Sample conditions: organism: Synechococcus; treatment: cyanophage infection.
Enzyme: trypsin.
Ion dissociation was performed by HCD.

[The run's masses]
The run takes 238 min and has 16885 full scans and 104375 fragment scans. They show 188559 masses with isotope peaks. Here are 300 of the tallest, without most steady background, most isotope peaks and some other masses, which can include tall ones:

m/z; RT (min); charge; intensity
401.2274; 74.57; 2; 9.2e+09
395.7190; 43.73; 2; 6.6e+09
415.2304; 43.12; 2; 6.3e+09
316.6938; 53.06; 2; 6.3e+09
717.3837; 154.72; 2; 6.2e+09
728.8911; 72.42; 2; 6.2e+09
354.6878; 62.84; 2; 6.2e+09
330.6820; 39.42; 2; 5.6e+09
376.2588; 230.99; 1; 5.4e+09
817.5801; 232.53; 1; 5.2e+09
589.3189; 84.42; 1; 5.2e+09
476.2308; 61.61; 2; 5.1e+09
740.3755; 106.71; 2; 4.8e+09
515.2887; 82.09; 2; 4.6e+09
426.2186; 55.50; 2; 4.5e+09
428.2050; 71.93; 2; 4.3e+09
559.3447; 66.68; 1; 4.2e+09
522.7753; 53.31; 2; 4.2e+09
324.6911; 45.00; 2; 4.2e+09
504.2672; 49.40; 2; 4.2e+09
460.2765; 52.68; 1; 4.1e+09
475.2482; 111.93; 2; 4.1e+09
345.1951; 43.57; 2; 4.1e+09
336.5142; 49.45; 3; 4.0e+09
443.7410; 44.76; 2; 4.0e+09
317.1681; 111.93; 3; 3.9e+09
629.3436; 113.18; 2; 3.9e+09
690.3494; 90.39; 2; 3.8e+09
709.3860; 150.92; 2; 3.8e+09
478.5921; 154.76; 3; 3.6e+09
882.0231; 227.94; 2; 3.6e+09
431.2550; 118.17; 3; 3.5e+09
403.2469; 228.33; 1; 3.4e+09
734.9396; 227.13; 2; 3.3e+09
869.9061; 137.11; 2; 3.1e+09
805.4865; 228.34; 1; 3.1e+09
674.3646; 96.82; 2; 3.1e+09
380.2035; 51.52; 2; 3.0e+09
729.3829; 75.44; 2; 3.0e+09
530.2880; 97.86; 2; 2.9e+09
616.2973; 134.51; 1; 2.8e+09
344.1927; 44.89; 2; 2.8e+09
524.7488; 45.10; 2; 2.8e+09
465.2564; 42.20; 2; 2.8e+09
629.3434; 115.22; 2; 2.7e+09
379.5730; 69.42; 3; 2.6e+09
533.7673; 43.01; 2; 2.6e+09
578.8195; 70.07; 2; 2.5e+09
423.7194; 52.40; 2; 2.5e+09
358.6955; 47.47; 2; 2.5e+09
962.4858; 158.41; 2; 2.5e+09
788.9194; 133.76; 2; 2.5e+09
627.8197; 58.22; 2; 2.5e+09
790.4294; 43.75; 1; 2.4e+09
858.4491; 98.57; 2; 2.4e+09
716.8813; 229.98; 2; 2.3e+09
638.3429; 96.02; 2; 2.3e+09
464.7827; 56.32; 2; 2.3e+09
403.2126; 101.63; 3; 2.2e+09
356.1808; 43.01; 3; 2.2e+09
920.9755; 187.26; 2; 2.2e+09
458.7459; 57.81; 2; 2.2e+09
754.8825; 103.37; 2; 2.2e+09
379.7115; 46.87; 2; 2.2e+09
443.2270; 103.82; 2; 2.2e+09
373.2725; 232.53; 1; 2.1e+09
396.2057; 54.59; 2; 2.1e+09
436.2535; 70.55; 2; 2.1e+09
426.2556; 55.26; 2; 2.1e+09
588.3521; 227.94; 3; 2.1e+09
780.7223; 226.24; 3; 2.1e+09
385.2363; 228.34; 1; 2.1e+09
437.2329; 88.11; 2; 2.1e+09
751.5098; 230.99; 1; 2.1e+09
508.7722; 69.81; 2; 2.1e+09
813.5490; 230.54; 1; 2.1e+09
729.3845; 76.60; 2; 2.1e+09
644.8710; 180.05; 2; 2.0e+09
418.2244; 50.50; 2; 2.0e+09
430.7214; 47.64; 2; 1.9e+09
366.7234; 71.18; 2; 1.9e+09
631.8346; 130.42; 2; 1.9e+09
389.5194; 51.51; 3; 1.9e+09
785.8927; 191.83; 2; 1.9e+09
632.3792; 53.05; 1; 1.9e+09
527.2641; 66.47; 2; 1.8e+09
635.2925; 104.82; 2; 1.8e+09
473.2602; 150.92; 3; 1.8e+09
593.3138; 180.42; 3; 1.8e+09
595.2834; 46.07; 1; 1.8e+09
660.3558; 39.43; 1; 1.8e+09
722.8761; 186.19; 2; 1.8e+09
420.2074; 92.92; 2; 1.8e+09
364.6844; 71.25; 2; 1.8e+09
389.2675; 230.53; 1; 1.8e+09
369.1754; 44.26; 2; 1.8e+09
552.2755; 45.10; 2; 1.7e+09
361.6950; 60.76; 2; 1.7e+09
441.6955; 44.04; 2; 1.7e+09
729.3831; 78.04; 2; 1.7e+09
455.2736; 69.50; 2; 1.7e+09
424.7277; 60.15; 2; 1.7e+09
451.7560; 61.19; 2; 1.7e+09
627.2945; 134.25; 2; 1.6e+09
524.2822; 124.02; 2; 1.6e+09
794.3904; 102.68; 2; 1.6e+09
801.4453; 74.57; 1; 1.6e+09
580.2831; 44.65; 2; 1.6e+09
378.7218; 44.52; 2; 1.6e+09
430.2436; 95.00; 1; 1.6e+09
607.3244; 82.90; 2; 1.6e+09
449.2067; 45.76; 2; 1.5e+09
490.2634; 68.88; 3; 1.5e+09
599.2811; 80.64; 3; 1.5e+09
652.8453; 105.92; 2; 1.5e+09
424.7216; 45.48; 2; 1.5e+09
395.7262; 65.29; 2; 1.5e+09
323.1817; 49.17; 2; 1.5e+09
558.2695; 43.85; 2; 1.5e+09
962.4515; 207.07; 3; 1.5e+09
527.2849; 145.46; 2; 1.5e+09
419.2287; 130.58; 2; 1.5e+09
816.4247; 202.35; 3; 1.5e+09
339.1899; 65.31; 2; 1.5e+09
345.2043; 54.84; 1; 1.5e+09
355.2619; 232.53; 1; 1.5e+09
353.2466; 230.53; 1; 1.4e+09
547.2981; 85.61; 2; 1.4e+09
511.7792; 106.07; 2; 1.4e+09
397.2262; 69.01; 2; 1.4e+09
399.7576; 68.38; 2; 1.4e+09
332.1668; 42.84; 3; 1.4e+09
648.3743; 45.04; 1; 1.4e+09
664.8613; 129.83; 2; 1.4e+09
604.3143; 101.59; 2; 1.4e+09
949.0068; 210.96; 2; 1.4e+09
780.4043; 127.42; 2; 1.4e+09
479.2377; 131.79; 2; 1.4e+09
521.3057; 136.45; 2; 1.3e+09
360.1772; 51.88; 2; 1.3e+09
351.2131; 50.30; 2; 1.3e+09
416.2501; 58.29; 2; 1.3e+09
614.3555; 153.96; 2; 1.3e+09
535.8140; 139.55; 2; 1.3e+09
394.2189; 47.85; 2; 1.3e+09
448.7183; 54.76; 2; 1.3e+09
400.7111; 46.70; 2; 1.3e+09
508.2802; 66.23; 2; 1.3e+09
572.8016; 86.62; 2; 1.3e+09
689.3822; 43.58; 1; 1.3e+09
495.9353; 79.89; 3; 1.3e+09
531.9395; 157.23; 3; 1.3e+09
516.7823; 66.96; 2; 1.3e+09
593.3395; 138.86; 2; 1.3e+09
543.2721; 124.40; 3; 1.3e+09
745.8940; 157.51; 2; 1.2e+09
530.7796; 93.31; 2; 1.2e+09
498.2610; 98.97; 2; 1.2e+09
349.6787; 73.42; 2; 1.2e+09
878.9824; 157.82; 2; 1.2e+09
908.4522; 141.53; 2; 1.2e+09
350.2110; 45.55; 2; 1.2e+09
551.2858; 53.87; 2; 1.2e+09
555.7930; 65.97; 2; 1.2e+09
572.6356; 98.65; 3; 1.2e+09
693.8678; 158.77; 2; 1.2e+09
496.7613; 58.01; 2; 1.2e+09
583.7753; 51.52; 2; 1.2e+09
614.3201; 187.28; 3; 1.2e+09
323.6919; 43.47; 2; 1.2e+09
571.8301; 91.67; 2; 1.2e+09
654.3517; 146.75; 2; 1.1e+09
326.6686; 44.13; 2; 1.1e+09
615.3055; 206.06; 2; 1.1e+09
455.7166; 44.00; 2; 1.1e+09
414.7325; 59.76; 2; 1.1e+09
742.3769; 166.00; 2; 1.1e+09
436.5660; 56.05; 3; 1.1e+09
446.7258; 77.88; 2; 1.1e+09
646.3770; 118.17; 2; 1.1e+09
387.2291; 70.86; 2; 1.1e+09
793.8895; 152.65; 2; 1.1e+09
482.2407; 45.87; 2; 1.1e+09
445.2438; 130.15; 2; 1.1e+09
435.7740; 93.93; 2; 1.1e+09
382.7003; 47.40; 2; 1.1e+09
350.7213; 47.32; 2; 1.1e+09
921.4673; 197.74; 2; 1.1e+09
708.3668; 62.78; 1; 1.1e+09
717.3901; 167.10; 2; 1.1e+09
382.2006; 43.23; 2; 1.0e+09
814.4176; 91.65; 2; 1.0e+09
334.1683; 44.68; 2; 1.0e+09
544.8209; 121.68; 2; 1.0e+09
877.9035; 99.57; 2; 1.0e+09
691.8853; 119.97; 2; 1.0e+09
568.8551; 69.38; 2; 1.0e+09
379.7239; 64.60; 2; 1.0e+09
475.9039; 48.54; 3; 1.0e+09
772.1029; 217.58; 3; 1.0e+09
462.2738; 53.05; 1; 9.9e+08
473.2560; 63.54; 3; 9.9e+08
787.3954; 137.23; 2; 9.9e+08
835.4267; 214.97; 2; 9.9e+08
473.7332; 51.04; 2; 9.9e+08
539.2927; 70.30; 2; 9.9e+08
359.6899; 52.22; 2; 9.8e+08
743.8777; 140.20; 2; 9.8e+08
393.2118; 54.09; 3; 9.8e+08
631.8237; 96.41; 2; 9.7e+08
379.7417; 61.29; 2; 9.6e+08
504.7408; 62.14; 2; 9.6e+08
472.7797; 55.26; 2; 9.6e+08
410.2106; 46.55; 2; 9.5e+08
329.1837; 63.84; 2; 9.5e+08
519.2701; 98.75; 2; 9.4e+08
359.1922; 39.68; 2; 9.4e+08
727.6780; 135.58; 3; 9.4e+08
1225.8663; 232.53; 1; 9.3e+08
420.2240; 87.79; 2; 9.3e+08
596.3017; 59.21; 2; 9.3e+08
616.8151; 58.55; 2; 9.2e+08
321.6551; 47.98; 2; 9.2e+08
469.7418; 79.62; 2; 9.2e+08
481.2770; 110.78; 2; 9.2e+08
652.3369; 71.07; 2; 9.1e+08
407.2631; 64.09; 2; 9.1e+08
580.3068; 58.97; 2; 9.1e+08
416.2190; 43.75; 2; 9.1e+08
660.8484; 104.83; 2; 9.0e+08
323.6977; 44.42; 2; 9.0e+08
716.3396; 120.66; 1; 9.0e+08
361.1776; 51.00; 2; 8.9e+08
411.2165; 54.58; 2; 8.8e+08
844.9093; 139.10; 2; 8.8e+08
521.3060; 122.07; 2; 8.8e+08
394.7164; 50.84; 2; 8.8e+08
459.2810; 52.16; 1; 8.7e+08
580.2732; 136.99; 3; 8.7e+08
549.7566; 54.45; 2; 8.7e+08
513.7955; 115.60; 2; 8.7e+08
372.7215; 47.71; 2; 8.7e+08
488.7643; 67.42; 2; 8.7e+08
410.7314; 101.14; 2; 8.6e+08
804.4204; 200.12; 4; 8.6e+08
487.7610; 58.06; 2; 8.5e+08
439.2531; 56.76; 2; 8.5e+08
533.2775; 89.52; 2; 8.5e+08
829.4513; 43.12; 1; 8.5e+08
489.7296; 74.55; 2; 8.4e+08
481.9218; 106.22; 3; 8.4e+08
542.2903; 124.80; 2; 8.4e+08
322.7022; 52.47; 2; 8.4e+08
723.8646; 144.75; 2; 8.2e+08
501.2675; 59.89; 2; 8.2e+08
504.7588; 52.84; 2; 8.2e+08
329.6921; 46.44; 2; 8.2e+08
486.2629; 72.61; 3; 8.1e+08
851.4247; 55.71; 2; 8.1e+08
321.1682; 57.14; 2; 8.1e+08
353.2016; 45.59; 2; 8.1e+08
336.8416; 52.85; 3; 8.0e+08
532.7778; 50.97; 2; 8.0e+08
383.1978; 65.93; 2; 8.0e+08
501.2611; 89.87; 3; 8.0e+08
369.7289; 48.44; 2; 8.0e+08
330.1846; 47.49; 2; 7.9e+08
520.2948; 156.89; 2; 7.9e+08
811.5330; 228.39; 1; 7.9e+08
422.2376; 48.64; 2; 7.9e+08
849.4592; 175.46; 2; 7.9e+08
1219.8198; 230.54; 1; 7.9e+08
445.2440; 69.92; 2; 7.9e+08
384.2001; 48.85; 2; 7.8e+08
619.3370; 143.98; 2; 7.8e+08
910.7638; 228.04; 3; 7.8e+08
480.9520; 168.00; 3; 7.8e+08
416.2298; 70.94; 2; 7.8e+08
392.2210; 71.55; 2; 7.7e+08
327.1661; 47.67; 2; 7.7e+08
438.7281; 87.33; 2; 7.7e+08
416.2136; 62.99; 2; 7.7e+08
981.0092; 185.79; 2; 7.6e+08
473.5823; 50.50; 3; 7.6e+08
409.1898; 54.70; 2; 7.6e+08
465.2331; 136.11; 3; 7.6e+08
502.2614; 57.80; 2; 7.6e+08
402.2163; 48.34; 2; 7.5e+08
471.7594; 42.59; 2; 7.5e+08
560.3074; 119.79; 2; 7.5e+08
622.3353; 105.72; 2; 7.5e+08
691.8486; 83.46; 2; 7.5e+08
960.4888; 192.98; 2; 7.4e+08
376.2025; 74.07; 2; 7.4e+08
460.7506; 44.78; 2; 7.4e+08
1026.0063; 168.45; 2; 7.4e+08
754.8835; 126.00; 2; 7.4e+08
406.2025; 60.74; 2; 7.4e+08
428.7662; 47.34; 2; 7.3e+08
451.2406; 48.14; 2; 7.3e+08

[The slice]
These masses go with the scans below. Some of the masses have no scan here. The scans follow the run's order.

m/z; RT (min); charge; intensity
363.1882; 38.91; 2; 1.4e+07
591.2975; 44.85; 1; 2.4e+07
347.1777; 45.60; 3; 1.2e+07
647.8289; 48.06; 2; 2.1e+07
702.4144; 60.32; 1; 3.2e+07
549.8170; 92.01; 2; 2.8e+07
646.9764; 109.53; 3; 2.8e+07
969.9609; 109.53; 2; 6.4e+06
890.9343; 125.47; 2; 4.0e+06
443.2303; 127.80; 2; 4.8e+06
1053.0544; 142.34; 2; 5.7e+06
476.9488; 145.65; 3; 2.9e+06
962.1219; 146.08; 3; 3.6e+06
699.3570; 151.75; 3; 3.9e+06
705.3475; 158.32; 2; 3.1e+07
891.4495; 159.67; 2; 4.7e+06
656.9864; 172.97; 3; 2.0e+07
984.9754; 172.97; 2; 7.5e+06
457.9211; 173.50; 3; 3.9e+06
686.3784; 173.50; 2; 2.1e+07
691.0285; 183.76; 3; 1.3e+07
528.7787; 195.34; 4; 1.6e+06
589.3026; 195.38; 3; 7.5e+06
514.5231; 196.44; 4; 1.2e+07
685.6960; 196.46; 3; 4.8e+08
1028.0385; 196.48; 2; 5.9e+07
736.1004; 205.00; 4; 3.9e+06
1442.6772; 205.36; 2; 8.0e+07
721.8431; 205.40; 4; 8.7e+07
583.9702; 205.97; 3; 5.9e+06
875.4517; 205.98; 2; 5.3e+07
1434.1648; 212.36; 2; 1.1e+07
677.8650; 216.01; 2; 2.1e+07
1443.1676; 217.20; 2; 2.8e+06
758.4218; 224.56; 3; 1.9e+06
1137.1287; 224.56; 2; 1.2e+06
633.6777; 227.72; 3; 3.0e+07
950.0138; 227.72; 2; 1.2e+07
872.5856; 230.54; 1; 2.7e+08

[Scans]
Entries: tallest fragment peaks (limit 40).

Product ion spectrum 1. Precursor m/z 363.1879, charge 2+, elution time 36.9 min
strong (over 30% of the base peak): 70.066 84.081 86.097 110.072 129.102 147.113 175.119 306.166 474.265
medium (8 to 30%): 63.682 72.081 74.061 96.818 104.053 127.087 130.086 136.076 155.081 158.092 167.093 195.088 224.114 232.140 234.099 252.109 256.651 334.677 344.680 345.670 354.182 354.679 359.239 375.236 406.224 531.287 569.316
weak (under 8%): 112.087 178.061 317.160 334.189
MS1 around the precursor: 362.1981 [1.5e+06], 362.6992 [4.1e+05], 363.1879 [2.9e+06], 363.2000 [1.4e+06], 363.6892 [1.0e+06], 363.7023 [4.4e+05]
ID: GGHDALR
P(correct): 99%
Competing matches: nothing close
Explained peaks:
175.119 → y1
359.239 → y3
474.265 → y4
306.166 → y5^2
334.677 → y6^2
252.109 → b3
158.092 → y1-17
234.099 → b3-18
224.114 → a3
354.182 → precursor-18^2
354.679 → precursor-17^2
167.093 → int GH-28
195.088 → int GH
86.097 → Imm-L/I
110.072 → Imm-H
112.087 → Imm-R-17

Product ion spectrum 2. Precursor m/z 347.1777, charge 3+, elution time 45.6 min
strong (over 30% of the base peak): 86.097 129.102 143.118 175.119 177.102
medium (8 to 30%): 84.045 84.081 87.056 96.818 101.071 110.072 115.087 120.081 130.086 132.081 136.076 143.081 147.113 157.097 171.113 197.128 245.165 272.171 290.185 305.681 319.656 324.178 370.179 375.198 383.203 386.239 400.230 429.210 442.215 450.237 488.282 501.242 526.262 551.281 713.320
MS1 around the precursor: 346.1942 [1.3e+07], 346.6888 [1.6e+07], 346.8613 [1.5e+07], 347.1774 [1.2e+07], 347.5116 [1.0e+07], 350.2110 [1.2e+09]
ID: GVGLDGEHQK
P(correct): 90%
Competing matches: nothing close
Explained peaks:
147.113 → y1
713.320 → y6
442.215 → y8^2
157.097 → b2
130.086 → y1-17
129.102 → a2
84.045 → Imm-E-18
84.081 → Imm-K-17
86.097 → Imm-L/I
101.071 → Imm-Q
110.072 → Imm-H

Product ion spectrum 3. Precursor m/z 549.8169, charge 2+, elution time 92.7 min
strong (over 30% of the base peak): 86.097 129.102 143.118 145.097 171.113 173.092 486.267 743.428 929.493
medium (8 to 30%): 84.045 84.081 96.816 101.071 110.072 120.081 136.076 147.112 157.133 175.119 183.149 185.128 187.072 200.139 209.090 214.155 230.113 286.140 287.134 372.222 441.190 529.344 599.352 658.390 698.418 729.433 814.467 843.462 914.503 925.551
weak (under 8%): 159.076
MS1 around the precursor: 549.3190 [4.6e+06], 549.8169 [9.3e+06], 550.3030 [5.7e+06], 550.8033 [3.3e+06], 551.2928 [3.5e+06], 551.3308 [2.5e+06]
ID: IAANAEAIVAR
P(correct): 95%
Competing matches: nothing close
Explained peaks:
175.119 → y1
529.344 → y5
658.390 → y6
729.433 → y7
843.462 → y8
914.503 → y9
185.128 → b2
157.133 → a2
84.045 → Imm-E-18
86.097 → Imm-L/I

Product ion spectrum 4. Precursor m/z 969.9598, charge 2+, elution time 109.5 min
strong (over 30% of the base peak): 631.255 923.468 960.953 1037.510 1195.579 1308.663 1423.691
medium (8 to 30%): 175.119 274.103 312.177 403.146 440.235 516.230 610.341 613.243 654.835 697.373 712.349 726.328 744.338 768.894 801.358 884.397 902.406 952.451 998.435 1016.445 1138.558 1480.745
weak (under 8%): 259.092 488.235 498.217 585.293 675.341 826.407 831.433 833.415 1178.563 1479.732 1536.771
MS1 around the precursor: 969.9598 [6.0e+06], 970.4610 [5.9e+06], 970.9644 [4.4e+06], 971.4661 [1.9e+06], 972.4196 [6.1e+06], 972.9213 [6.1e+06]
ID: SGEELDLGTNPESGIQHR
P(correct): 99%
Competing matches: nothing close
Explained peaks:
175.119 → y1
312.177 → y2
440.235 → y3
610.341 → y5
697.373 → y6
826.407 → y7
923.468 → y8
1037.510 → y9
1138.558 → y10
1195.579 → y11
1308.663 → y12
654.835 → y12^2
1423.691 → y13
712.349 → y13^2
1536.771 → y14
768.894 → y14^2
833.415 → y15^2
274.103 → b3
403.146 → b4
516.230 → b5
631.255 → b6
744.338 → b7
801.358 → b8
902.406 → b9
1016.445 → b10
1178.563 → y11-17
498.217 → b5-18
613.243 → b6-18
726.328 → b7-18
884.397 → b9-18
998.435 → b10-18
488.235 → a5
960.953 → precursor-18^2
259.092 → int EE

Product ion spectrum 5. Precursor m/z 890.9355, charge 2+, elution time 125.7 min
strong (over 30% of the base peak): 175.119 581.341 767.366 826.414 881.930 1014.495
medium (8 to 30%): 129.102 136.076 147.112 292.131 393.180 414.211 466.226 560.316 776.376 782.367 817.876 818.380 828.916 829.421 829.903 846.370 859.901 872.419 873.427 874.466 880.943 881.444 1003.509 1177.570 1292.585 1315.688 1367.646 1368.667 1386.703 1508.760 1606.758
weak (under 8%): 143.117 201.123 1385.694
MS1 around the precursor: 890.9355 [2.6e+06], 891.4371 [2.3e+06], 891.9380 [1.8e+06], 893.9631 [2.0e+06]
ID: not identified

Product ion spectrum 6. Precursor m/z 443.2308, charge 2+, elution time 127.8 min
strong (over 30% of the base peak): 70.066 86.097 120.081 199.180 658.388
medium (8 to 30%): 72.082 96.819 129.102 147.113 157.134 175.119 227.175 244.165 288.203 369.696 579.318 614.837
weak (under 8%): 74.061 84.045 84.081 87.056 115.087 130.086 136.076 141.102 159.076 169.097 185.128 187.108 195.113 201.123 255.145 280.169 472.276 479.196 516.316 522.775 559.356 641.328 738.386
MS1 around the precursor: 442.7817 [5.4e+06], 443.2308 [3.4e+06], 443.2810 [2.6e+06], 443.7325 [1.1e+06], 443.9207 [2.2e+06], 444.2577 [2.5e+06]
ID: FPM(+31.99)AFIK
P(correct): 55%
Competing matches: nothing close
Explained peaks:
147.113 → y1
641.328 → y5
738.386 → y6
369.696 → y6^2
479.196 → b4
129.102 → y1-18
130.086 → y1-17
70.066 → Imm-P
84.081 → Imm-K-17
86.097 → Imm-L/I
120.081 → Imm-F

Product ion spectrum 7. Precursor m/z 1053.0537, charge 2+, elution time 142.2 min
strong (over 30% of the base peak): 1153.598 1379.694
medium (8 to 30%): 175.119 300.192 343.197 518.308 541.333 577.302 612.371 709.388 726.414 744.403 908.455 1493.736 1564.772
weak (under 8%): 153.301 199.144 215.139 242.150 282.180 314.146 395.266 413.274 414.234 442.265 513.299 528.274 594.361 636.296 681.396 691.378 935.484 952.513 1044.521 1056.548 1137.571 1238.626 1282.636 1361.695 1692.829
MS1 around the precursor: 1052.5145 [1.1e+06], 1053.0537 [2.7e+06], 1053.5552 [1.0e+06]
ID: VVTLQANPEPPSQPEPFVR
P(correct): 99%
Competing matches: nothing close
Explained peaks:
175.119 → y1
518.308 → y4
744.403 → y6
1056.548 → y9
1153.598 → y10
577.302 → y10^2
1282.636 → y11
1379.694 → y12
1493.736 → y13
1564.772 → y14
1692.829 → y15
199.144 → b2
300.192 → b3
413.274 → b4
541.333 → b5
612.371 → b6
726.414 → b7
952.513 → b9
1361.695 → b13
282.180 → b3-18
395.266 → b4-18
594.361 → b6-18
709.388 → b7-17
935.484 → b9-17
215.139 → int TL
242.150 → int LQ
314.146 → int QAN
343.197 → int TLQ
414.234 → int TLQA
442.265 → int VTLQ
636.296 → int PEPPSQ

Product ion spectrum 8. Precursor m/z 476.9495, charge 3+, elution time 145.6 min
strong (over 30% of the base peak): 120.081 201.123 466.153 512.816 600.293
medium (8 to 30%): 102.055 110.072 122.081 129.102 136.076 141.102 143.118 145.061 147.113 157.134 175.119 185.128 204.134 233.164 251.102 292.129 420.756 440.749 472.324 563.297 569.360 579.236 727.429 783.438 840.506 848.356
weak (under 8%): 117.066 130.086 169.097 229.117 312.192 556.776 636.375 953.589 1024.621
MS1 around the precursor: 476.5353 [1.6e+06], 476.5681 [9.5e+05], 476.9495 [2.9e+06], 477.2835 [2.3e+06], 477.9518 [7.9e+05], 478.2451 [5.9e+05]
ID: SGFIALIGRPNVGK
P(correct): 99%
Competing matches: nothing close
Explained peaks:
147.113 → y1
204.134 → y2
840.506 → y8
420.756 → y8^2
953.589 → y9
1024.621 → y10
512.816 → y10^2
569.360 → y11^2
145.061 → b2
292.129 → b3
129.102 → y1-18
130.086 → y1-17
117.066 → a2
157.134 → int IA-28
185.128 → int IA
120.081 → Imm-F

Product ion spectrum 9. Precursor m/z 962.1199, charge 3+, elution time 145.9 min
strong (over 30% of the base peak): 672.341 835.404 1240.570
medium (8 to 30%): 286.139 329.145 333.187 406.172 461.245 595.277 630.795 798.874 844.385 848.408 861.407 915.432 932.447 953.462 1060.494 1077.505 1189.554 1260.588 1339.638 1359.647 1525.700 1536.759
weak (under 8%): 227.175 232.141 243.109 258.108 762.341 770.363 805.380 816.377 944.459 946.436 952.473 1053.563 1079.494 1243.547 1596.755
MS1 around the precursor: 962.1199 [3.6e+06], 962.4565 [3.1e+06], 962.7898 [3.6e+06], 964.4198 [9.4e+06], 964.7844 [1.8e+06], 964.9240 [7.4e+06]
ID: LAGNYDQVAQEAVDAVYNQYPNGATGR
P(correct): 99%
Competing matches: nothing close
Explained peaks:
232.141 → y2
333.187 → y3
461.245 → y5
672.341 → y7
835.404 → y8
1077.505 → y10
1240.570 → y11
1339.638 → y12
1525.700 → y14
848.408 → y16^2
762.341 → b7
861.407 → b8
932.447 → b9
1060.494 → b10
1189.554 → b11
1260.588 → b12
1359.647 → b13
946.436 → y9-17
844.385 → b8-17
1243.547 → b12-17
243.109 → int NQ
258.108 → int QE
286.139 → int AVD
329.145 → int AQE
406.172 → int YNQ

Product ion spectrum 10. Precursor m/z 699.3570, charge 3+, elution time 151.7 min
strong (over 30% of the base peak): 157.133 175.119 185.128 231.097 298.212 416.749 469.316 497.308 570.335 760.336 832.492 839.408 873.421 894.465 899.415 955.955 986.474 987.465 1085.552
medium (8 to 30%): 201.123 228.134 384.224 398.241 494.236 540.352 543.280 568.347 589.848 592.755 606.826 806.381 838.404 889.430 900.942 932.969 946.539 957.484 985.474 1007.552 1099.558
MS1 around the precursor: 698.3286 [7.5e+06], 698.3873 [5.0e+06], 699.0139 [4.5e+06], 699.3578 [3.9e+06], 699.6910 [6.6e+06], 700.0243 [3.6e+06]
ID: GRPGDNYLNYNPAYIAAVK
P(correct): 90%
Competing matches: nothing close
Explained peaks:
832.492 → y8
416.749 → y8^2
946.539 → y9
760.336 → b7
873.421 → b8
987.465 → b9
494.236 → b9^2
932.969 → y17-18^2

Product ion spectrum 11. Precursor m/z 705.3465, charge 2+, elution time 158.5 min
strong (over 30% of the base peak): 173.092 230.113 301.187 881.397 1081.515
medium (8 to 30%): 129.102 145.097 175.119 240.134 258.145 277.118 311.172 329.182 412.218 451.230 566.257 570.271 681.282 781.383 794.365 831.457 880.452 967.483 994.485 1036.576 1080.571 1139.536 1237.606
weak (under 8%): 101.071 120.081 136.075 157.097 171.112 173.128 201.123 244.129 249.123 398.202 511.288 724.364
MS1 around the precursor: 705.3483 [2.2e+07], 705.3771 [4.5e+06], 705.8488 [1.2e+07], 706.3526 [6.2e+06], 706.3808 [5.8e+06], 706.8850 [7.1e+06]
ID: TAGVSLSIDDFER
P(correct): 99%
Competing matches: nothing close
Explained peaks:
175.119 → y1
451.230 → y3
566.257 → y4
681.282 → y5
794.365 → y6
881.397 → y7
994.485 → y8
1081.515 → y9
1237.606 → y11
173.092 → b2
230.113 → b3
329.182 → b4
311.172 → b4-18
398.202 → b5-18
511.288 → b6-18
145.097 → a2
301.187 → a4
129.102 → int GV-28
157.097 → int GV
173.128 → int SL-28
201.123 → int SL
244.129 → int GVS
249.123 → int FE-28
277.118 → int FE
120.081 → Imm-F
Likely interfering peptide: GSIALSVGGSYELR [z=2] - b3 258.145, y6 724.364, y7 781.383, y8 880.452, y9 967.483, y10 1080.571

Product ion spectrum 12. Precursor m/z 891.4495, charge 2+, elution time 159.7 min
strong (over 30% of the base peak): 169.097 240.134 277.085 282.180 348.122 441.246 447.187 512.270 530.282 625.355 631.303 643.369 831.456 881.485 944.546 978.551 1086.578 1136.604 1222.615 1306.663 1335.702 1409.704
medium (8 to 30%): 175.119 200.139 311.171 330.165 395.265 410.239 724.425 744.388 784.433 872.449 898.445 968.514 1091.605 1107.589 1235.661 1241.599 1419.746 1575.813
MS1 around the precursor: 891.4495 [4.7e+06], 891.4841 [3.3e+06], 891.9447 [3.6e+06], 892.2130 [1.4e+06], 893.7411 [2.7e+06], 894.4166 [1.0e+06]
ID: unknown

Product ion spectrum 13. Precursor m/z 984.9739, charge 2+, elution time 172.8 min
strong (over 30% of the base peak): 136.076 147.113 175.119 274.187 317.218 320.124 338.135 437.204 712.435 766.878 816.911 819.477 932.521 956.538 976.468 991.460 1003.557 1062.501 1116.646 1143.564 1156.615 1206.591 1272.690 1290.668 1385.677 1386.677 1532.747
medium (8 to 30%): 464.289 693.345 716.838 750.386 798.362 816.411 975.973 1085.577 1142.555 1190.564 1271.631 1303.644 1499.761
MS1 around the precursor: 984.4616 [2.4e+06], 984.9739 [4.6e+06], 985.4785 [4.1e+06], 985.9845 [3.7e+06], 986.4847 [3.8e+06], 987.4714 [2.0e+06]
ID: SSYVFNDAEHGANLFGLK
P(correct): 99%
Competing matches: nothing close
Explained peaks:
147.113 → y1
317.218 → y3
464.289 → y4
819.477 → y8
956.538 → y9
1085.577 → y10
1156.615 → y11
1271.631 → y12
1385.677 → y13
693.345 → y13^2
1532.747 → y14
766.878 → y14^2
816.411 → y15^2
338.135 → b3
437.204 → b4
320.124 → b3-18
975.973 → precursor-18^2
976.468 → precursor-17^2
136.076 → Imm-Y
816.911 → y15^2 M+1
1386.677 → y13 M+1

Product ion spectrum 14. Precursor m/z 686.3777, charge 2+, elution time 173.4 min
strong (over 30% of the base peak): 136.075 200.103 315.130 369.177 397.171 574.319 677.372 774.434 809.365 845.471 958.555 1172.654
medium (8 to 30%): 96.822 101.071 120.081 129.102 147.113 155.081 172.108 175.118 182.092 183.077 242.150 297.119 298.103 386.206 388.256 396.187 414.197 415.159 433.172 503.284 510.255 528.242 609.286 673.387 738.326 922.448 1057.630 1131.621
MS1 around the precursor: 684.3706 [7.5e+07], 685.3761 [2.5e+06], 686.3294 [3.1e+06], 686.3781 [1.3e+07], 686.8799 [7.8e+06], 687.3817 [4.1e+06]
ID: QADVLATVADQLK
P(correct): 99%
Competing matches: nothing close
Explained peaks:
147.113 → y1
388.256 → y3
503.284 → y4
574.319 → y5
673.387 → y6
774.434 → y7
845.471 → y8
958.555 → y9
1057.630 → y10
1172.654 → y11
200.103 → b2
315.130 → b3
414.197 → b4
129.102 → y1-18
182.092 → b2-18
183.077 → b2-17
297.119 → b3-18
298.103 → b3-17
396.187 → b4-18
397.171 → b4-17
510.255 → b5-17
101.071 → a1
172.108 → a2
386.206 → a4
677.372 → precursor-18^2
242.150 → int QL

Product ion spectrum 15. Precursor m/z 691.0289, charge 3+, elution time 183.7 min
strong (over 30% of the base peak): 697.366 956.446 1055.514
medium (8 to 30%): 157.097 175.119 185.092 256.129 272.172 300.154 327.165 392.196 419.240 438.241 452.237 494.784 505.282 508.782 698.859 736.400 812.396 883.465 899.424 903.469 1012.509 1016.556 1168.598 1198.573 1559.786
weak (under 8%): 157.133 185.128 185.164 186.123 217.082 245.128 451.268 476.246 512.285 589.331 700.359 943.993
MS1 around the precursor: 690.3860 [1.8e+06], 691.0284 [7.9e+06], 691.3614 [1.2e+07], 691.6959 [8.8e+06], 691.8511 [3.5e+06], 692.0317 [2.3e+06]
ID: not identified

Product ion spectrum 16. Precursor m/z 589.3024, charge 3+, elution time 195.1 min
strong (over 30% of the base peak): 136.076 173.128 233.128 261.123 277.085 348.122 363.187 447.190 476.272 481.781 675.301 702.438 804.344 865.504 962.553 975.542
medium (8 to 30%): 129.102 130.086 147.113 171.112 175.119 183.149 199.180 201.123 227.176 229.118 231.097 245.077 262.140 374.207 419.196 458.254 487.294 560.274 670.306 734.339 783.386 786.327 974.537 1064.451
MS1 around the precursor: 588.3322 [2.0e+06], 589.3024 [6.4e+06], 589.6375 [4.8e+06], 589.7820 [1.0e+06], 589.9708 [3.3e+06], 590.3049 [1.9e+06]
ID: M(+15.99)EAVLDEPYILLTDK
P(correct): 99%
Competing matches: nothing close
Explained peaks:
147.113 → y1
262.140 → y2
363.187 → y3
476.272 → y4
702.438 → y6
865.504 → y7
962.553 → y8
481.781 → y8^2
277.085 → b2
348.122 → b3
447.190 → b4
560.274 → b5
675.301 → b6
804.344 → b7
1064.451 → b9
129.102 → y1-18
130.086 → y1-17
786.327 → b7-18
419.196 → a4
171.112 → int AV
199.180 → int IL-28
201.123 → int LD-28
227.176 → int IL
229.118 → int LD
233.128 → int PY-28
245.077 → int DE
261.123 → int PY
374.207 → int PYI
487.294 → int PYIL
136.076 → Imm-Y

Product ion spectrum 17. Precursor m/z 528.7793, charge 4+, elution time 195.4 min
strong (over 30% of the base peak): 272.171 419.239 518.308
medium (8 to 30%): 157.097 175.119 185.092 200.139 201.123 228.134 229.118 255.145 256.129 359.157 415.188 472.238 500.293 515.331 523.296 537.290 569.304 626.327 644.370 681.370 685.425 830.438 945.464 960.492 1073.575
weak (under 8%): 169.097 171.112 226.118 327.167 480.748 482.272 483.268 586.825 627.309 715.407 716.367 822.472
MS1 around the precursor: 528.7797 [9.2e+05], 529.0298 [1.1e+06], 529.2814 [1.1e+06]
ID: SPAAGK(+57.02)PFFLVGSDYVFPR
P(correct): 70%
Competing matches: nothing close
Explained peaks:
175.119 → y1
272.171 → y2
419.239 → y3
518.308 → y4
681.370 → y5
185.092 → b2
256.129 → b3
327.167 → b4
569.304 → b6
960.492 → b9
480.748 → b9^2
1073.575 → b10
537.290 → b10^2
586.825 → b11^2
716.367 → b14^2
255.145 → y2-17
500.293 → y4-18
472.238 → b9-17^2
157.097 → a2
228.134 → a3
169.097 → int PA
359.157 → int VGSD
482.272 → int PAAGK(+57.02)

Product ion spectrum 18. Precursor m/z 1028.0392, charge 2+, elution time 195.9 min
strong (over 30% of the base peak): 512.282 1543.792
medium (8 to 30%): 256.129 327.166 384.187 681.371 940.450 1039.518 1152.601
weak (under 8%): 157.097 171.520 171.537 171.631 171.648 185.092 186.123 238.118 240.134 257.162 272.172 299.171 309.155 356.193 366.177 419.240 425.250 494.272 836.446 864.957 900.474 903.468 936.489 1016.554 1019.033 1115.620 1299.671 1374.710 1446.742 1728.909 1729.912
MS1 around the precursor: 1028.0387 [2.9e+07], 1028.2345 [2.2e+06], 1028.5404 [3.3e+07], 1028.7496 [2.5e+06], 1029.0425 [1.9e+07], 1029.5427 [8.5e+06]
ID: SPAAGKPFFLVGSDYVFPR
P(correct): 99%
Competing matches: nothing close
Explained peaks:
272.172 → y2
419.240 → y3
681.371 → y5
940.450 → y8
1039.518 → y9
1152.601 → y10
1299.671 → y11
1446.742 → y12
1543.792 → y13
836.446 → y14^2
1728.909 → y15
864.957 → y15^2
900.474 → y16^2
185.092 → b2
256.129 → b3
327.166 → b4
384.187 → b5
512.282 → b6
903.468 → b9
1016.554 → b10
1115.620 → b11
1374.710 → b14
238.118 → b3-18
309.155 → b4-18
366.177 → b5-18
494.272 → b6-18
157.097 → a2
299.171 → a4
356.193 → a5
1019.033 → precursor-18^2
186.123 → int GK
240.134 → int PAA
257.162 → int AGK
425.250 → int PAAGK
1729.912 → y15 M+1

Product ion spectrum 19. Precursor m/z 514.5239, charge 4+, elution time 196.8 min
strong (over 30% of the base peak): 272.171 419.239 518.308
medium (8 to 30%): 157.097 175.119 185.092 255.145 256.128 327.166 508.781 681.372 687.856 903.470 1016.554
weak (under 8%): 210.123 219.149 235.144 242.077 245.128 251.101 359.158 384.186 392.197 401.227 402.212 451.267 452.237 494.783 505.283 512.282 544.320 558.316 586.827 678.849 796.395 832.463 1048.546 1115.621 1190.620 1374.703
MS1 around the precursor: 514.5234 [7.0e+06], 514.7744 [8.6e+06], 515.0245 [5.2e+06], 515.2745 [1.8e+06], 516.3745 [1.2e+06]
Same neutral mass as scan 18, at another charge. The peaks in common include scan 18's b6, b9, b10, b11, b14, y2, y3 and y5.
ID: SPAAGKPFFLVGSDYVFPR
P(correct): 99%
Competing matches: nothing close
Explained peaks:
175.119 → y1
272.171 → y2
419.239 → y3
210.123 → y3^2
518.308 → y4
681.372 → y5
796.395 → y6
185.092 → b2
256.128 → b3
327.166 → b4
384.186 → b5
512.282 → b6
903.470 → b9
452.237 → b9^2
1016.554 → b10
508.781 → b10^2
1115.621 → b11
558.316 → b11^2
586.827 → b12^2
1374.703 → b14
687.856 → b14^2
255.145 → y2-17
401.227 → y3-18
402.212 → y3-17
678.849 → b14-18^2
157.097 → a2
245.128 → int PF
359.158 → int VGSD
392.197 → int PFF
505.283 → int PFFL

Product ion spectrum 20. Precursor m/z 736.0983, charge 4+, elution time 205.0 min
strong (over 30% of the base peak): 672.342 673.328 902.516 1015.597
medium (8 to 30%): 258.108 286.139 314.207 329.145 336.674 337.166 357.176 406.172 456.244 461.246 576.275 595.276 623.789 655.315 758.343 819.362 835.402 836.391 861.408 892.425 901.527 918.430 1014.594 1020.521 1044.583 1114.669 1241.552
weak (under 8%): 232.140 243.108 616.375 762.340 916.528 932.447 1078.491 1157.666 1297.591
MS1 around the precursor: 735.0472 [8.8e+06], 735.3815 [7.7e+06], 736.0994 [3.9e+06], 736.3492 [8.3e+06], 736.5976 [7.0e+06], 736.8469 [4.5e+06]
ID: unidentified

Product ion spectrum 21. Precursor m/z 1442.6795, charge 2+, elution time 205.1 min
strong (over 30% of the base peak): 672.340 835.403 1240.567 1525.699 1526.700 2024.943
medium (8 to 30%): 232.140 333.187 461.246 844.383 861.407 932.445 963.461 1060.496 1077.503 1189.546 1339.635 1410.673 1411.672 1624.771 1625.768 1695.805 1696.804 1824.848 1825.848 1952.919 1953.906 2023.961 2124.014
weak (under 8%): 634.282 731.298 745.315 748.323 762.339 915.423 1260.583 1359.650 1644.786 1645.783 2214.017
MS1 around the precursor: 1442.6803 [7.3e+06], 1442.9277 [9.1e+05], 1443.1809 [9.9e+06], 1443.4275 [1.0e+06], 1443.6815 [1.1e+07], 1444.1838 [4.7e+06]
Same neutral mass as scan 9, in a different charge state, but 59 min later. Shared peaks include that scan's y3, y5, y7, y8, y10, y11, y12 and y14.
ID: LAGNYDQVAQEAVDAVYNQYPNGATGR
P(correct): 99%
Competing matches: nothing close
Explained peaks:
232.140 → y2
333.187 → y3
461.246 → y5
672.340 → y7
835.403 → y8
963.461 → y9
1077.503 → y10
1240.567 → y11
1339.635 → y12
1410.673 → y13
1525.699 → y14
1624.771 → y15
1695.805 → y16
1824.848 → y17
1952.919 → y18
634.282 → b6
762.339 → b7
861.407 → b8
932.445 → b9
1060.496 → b10
1189.546 → b11
1260.583 → b12
1359.650 → b13
1644.786 → b16
745.315 → b7-17
844.383 → b8-17
915.423 → b9-17
1411.672 → y13 M+1
1526.700 → y14 M+1
1625.768 → y15 M+1
1645.783 → b16 M+1
1696.804 → y16 M+1
1825.848 → y17 M+1
1953.906 → y18 M+1

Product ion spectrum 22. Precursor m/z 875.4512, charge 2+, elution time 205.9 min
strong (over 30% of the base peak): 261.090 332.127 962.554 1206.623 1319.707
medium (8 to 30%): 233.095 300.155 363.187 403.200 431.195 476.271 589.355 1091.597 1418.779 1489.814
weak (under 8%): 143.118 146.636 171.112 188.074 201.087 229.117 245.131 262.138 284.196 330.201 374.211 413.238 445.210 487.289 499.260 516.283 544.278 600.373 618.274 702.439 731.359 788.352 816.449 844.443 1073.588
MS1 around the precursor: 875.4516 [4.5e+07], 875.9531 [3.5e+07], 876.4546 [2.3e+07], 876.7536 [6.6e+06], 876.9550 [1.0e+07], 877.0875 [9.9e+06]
Relative to scan 16, the neutral mass is about 16.00 Da lighter. Shared peaks include scan 16's y2, y3, y4, y6 and y8. Moved by the same mass: that scan's b2 to 261.090, b3 to 332.127, b4 to 431.195, b5 to 544.278, b7 to 788.352.
ID: MEAVLDEPYILLTDK
P(correct): 99%
Competing matches: nothing close
Explained peaks:
262.138 → y2
363.187 → y3
476.271 → y4
589.355 → y5
702.439 → y6
962.554 → y8
1091.597 → y9
1206.623 → y10
1319.707 → y11
1418.779 → y12
1489.814 → y13
261.090 → b2
332.127 → b3
431.195 → b4
544.278 → b5
788.352 → b7
1073.588 → y9-18
233.095 → a2
403.200 → a4
516.283 → a5
143.118 → int AV-28
171.112 → int AV
201.087 → int EA
229.117 → int LD
284.196 → int AVL
300.155 → int EAV
413.238 → int EAVL
487.289 → int PYIL
600.373 → int PYILL

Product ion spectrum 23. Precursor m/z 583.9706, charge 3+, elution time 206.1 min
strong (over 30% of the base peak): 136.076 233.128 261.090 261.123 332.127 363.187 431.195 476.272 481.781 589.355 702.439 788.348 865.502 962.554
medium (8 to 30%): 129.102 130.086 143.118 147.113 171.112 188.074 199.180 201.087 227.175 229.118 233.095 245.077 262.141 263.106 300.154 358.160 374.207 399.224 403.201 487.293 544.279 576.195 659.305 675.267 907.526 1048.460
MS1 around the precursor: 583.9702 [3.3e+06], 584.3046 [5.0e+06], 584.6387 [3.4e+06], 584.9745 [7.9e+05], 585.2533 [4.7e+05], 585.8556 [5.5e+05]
The same neutral mass as scan 22, in a different charge state and at about the same time. Shared peaks include that scan's b5, b7, y2, y3, y4, y5, y6 and y8.
ID: MEAVLDEPYILLTDK
P(correct): 99%
Competing matches: nothing close
Explained peaks:
147.113 → y1
262.141 → y2
363.187 → y3
476.272 → y4
589.355 → y5
702.439 → y6
865.502 → y7
962.554 → y8
481.781 → y8^2
261.090 → b2
332.127 → b3
431.195 → b4
544.279 → b5
659.305 → b6
788.348 → b7
1048.460 → b9
129.102 → y1-18
130.086 → y1-17
233.095 → a2
403.201 → a4
143.118 → int AV-28
171.112 → int AV
199.180 → int IL-28
201.087 → int EA
227.175 → int IL
229.118 → int LD
233.128 → int PY-28
245.077 → int DE
261.123 → int PY
300.154 → int EAV
358.160 → int LDE
374.207 → int PYI
399.224 → int AVLD
487.293 → int PYIL
136.076 → Imm-Y

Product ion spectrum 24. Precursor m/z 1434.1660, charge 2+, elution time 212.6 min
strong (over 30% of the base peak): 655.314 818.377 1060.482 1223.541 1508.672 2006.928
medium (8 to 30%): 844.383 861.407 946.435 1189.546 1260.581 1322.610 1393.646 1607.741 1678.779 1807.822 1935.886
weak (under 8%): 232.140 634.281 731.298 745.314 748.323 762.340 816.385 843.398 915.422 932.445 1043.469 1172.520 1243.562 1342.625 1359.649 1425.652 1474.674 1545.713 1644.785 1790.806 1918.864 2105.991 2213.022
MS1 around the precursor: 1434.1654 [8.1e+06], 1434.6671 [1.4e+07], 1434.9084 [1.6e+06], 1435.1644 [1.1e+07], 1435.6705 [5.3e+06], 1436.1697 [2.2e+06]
Compared with scan 9, this peptide measures about 17.02 Da lighter. Shared peaks include scan 9's b7, b8, b9, b11, b12, b13 and y2. Shifted by that mass: scan 9's y7 to 655.314, y8 to 818.377, y10 to 1060.482, y11 to 1223.541, y12 to 1322.610.
ID: LAGNYDQVAQEAVDAVYNQYPN(-17.03)GATGR
P(correct): 70%
Competing matches: nothing close
Explained peaks:
232.140 → y2
655.314 → y7
818.377 → y8
946.435 → y9
1060.482 → y10
1223.541 → y11
1322.610 → y12
1393.646 → y13
1508.672 → y14
1607.741 → y15
1678.779 → y16
1935.886 → y18
2006.928 → y19
2105.991 → y20
634.281 → b6
762.340 → b7
861.407 → b8
932.445 → b9
1189.546 → b11
1260.581 → b12
1359.649 → b13
1474.674 → b14
1545.713 → b15
1644.785 → b16
2213.022 → b20
1918.864 → y18-17
745.314 → b7-17
843.398 → b8-18
844.383 → b8-17
915.422 → b9-17
1043.469 → b10-17
1172.520 → b11-17
1243.562 → b12-17
1342.625 → b13-17
1790.806 → b17-17
1425.652 → precursor-17^2

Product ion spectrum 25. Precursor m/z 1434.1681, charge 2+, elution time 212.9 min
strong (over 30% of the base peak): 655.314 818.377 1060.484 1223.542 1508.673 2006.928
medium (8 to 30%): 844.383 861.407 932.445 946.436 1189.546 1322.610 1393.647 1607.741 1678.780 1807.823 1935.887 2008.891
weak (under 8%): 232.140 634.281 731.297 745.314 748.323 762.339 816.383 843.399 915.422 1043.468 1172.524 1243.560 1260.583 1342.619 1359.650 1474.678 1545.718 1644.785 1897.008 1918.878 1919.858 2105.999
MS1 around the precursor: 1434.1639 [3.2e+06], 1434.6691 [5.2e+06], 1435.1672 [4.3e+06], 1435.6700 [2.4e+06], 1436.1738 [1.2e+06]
Relative to scan 9, this peptide measures about 17.02 Da lighter. The peaks in common include that scan's b7, b8, b9, b11, b12, b13 and y2. Shifted by that mass: scan 9's y7 to 655.314, y8 to 818.377, y10 to 1060.484, y11 to 1223.542, y12 to 1322.610.
ID: LAGNYDQVAQEAVDAVYNQYPN(-17.03)GATGR
P(correct): 70%
Competing matches: nothing close
Explained peaks:
232.140 → y2
655.314 → y7
818.377 → y8
946.436 → y9
1060.484 → y10
1223.542 → y11
1322.610 → y12
1393.647 → y13
1508.673 → y14
1607.741 → y15
1678.780 → y16
1935.887 → y18
2006.928 → y19
2105.999 → y20
634.281 → b6
762.339 → b7
861.407 → b8
932.445 → b9
1189.546 → b11
1260.583 → b12
1359.650 → b13
1474.678 → b14
1545.718 → b15
1644.785 → b16
745.314 → b7-17
843.399 → b8-18
844.383 → b8-17
915.422 → b9-17
1043.468 → b10-17
1172.524 → b11-17
1243.560 → b12-17
1342.619 → b13-17

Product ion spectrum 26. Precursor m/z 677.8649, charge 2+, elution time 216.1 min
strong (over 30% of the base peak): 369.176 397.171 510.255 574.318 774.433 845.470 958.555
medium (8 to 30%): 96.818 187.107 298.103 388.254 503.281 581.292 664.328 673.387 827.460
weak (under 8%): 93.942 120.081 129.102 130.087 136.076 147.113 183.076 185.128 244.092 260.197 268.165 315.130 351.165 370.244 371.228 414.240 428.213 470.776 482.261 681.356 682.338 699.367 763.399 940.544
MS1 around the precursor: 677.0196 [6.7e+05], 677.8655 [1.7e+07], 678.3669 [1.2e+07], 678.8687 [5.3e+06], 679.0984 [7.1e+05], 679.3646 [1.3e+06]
Relative to scan 14, the neutral mass is about 17.03 Da lighter. Shared peaks include that scan's y1, y3, y4, y5, y6, y7, y8 and y9. Moved by the same mass: scan 14's b2 to 183.076, b3 to 298.103, b4 to 397.171.
ID: (-17.03)-QADVLATVADQLK
P(correct): 99%
Competing matches: nothing close
Explained peaks:
147.113 → y1
260.197 → y2
388.254 → y3
503.281 → y4
574.318 → y5
673.387 → y6
774.433 → y7
845.470 → y8
958.555 → y9
183.076 → b2
298.103 → b3
397.171 → b4
510.255 → b5
581.292 → b6
682.338 → b7
129.102 → y1-18
130.087 → y1-17
370.244 → y3-18
371.228 → y3-17
827.460 → y8-18
940.544 → y9-18
470.776 → y9-18^2
664.328 → b7-18
763.399 → b8-18
369.176 → a4
482.261 → a5
185.128 → int LA
244.092 → int DQ
315.130 → int ADQ
428.213 → int ADQL

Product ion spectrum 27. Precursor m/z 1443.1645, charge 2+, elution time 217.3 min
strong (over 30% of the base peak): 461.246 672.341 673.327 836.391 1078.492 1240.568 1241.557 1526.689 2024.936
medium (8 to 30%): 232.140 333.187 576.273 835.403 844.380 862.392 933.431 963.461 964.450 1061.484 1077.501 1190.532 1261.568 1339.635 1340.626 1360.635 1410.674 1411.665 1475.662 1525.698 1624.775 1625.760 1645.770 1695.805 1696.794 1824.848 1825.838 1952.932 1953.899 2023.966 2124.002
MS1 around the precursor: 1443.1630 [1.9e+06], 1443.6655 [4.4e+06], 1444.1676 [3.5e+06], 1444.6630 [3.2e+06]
Relative to scan 21, this peptide measures about 0.97 Da heavier. The peaks in common include that scan's y10, y11, y12, y13, y14, y15, y16 and y17. Shifted by that mass: scan 21's b8 to 862.392, b9 to 933.431, b10 to 1061.484, b11 to 1190.532, b12 to 1261.568.
ID: LAGN(+0.98)YDQVAQEAVDAVYNQYPNGATGR
P(correct): 65%
Competing matches: LAGNYDQ(+0.98)VAQEAVDAVYNQYPNGATGR, 20%; LAGNYDQVAQ(+0.98)EAVDAVYNQYPNGATGR, 5%
The doubt is over which residue is modified.
Explained peaks, assuming the first:
232.140 → y2
333.187 → y3
461.246 → y5
672.341 → y7
835.403 → y8
963.461 → y9
1077.501 → y10
1240.568 → y11
1339.635 → y12
1410.674 → y13
1525.698 → y14
1624.775 → y15
1695.805 → y16
1824.848 → y17
862.392 → b8
933.431 → b9
1061.484 → b10
1190.532 → b11
1261.568 → b12
1360.635 → b13
1475.662 → b14
1645.770 → b16
844.380 → b8-18
1696.794 → y16 M+1
1825.838 → y17 M+1

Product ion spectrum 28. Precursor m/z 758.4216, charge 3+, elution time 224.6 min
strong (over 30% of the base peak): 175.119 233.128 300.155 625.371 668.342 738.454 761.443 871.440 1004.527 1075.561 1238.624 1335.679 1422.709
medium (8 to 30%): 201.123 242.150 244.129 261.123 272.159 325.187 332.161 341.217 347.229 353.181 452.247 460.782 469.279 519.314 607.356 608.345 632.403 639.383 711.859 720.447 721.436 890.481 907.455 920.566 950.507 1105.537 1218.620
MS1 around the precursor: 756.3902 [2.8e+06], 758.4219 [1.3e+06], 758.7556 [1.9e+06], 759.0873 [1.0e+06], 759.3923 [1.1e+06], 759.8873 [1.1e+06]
ID: QGALVVGLLSPYANEELTASLK
P(correct): 90%
Competing matches: nothing close
Explained peaks:
347.229 → y3
519.314 → y5
632.403 → y6
761.443 → y7
890.481 → y8
1004.527 → y9
1075.561 → y10
1238.624 → y11
1335.679 → y12
668.342 → y12^2
1422.709 → y13
711.859 → y13^2
469.279 → b5
625.371 → b7
738.454 → b8
201.123 → y4-17^2
353.181 → b4-17
452.247 → b5-17
607.356 → b7-18
608.345 → b7-17
720.447 → b8-18
721.436 → b8-17
920.566 → b10-18
233.128 → int PY-28
242.150 → int GAL
261.123 → int PY
272.159 → int ASL
332.161 → int PYA
341.217 → int GALV

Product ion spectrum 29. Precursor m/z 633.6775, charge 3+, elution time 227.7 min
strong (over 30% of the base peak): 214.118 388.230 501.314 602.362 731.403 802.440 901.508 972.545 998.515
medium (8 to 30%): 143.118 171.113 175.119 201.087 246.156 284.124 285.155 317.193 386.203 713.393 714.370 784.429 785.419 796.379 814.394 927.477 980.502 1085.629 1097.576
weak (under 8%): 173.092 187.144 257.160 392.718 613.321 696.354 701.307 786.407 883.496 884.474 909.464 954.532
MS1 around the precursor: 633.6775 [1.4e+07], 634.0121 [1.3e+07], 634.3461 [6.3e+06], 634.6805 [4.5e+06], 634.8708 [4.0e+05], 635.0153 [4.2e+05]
ID: GGVATGEELLAVAETLAAAR
P(correct): 99%
Competing matches: nothing close
Explained peaks:
175.119 → y1
246.156 → y2
317.193 → y3
388.230 → y4
501.314 → y5
602.362 → y6
731.403 → y7
802.440 → y8
901.508 → y9
972.545 → y10
1085.629 → y11
214.118 → b3
285.155 → b4
386.203 → b5
701.307 → b8
814.394 → b9
927.477 → b10
998.515 → b11
1097.576 → b12
713.393 → y7-18
714.370 → y7-17
784.429 → y8-18
785.419 → y8-17
392.718 → y8-18^2
883.496 → y9-18
884.474 → y9-17
954.532 → y10-18
796.379 → b9-18
909.464 → b10-18
980.502 → b11-18
257.160 → a4
143.118 → int VA-28
171.113 → int VA
173.092 → int AT
201.087 → int AE

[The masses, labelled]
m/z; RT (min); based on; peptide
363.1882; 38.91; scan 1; GGHDALR
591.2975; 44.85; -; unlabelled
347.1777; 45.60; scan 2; GVGLDGEHQK
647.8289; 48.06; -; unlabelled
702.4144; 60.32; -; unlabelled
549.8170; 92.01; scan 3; IAANAEAIVAR
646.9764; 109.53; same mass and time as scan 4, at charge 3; SGEELDLGTNPESGIQHR
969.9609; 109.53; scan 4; SGEELDLGTNPESGIQHR
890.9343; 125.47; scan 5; unlabelled
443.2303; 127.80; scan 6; FPM(+31.99)AFIK (uncertain)
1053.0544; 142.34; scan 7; VVTLQANPEPPSQPEPFVR
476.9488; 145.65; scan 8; SGFIALIGRPNVGK
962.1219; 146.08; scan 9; LAGNYDQVAQEAVDAVYNQYPNGATGR
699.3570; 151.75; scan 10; GRPGDNYLNYNPAYIAAVK
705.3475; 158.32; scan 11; TAGVSLSIDDFER
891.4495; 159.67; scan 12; unlabelled
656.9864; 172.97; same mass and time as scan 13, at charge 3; SSYVFNDAEHGANLFGLK
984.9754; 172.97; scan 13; SSYVFNDAEHGANLFGLK
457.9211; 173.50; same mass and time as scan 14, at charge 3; QADVLATVADQLK
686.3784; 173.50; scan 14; QADVLATVADQLK
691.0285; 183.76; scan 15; unlabelled
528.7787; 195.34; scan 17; SPAAGK(+57.02)PFFLVGSDYVFPR (uncertain)
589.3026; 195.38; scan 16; M(+15.99)EAVLDEPYILLTDK
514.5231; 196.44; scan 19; SPAAGKPFFLVGSDYVFPR
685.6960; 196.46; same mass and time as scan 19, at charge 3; SPAAGKPFFLVGSDYVFPR
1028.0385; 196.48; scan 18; SPAAGKPFFLVGSDYVFPR
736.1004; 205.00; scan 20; unlabelled
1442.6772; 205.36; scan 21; LAGNYDQVAQEAVDAVYNQYPNGATGR
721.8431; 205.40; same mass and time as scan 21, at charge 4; LAGNYDQVAQEAVDAVYNQYPNGATGR
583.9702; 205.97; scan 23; MEAVLDEPYILLTDK
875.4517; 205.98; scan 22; MEAVLDEPYILLTDK
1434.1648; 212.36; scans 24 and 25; LAGNYDQVAQEAVDAVYNQYPN(-17.03)GATGR (uncertain)
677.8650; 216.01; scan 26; (-17.03)-QADVLATVADQLK
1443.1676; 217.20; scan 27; LAGN(+0.98)YDQVAQEAVDAVYNQYPNGATGR (site uncertain)
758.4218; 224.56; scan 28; QGALVVGLLSPYANEELTASLK
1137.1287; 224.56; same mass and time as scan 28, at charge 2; QGALVVGLLSPYANEELTASLK
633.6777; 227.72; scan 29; GGVATGEELLAVAETLAAAR
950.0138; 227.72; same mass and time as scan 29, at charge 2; GGVATGEELLAVAETLAAAR
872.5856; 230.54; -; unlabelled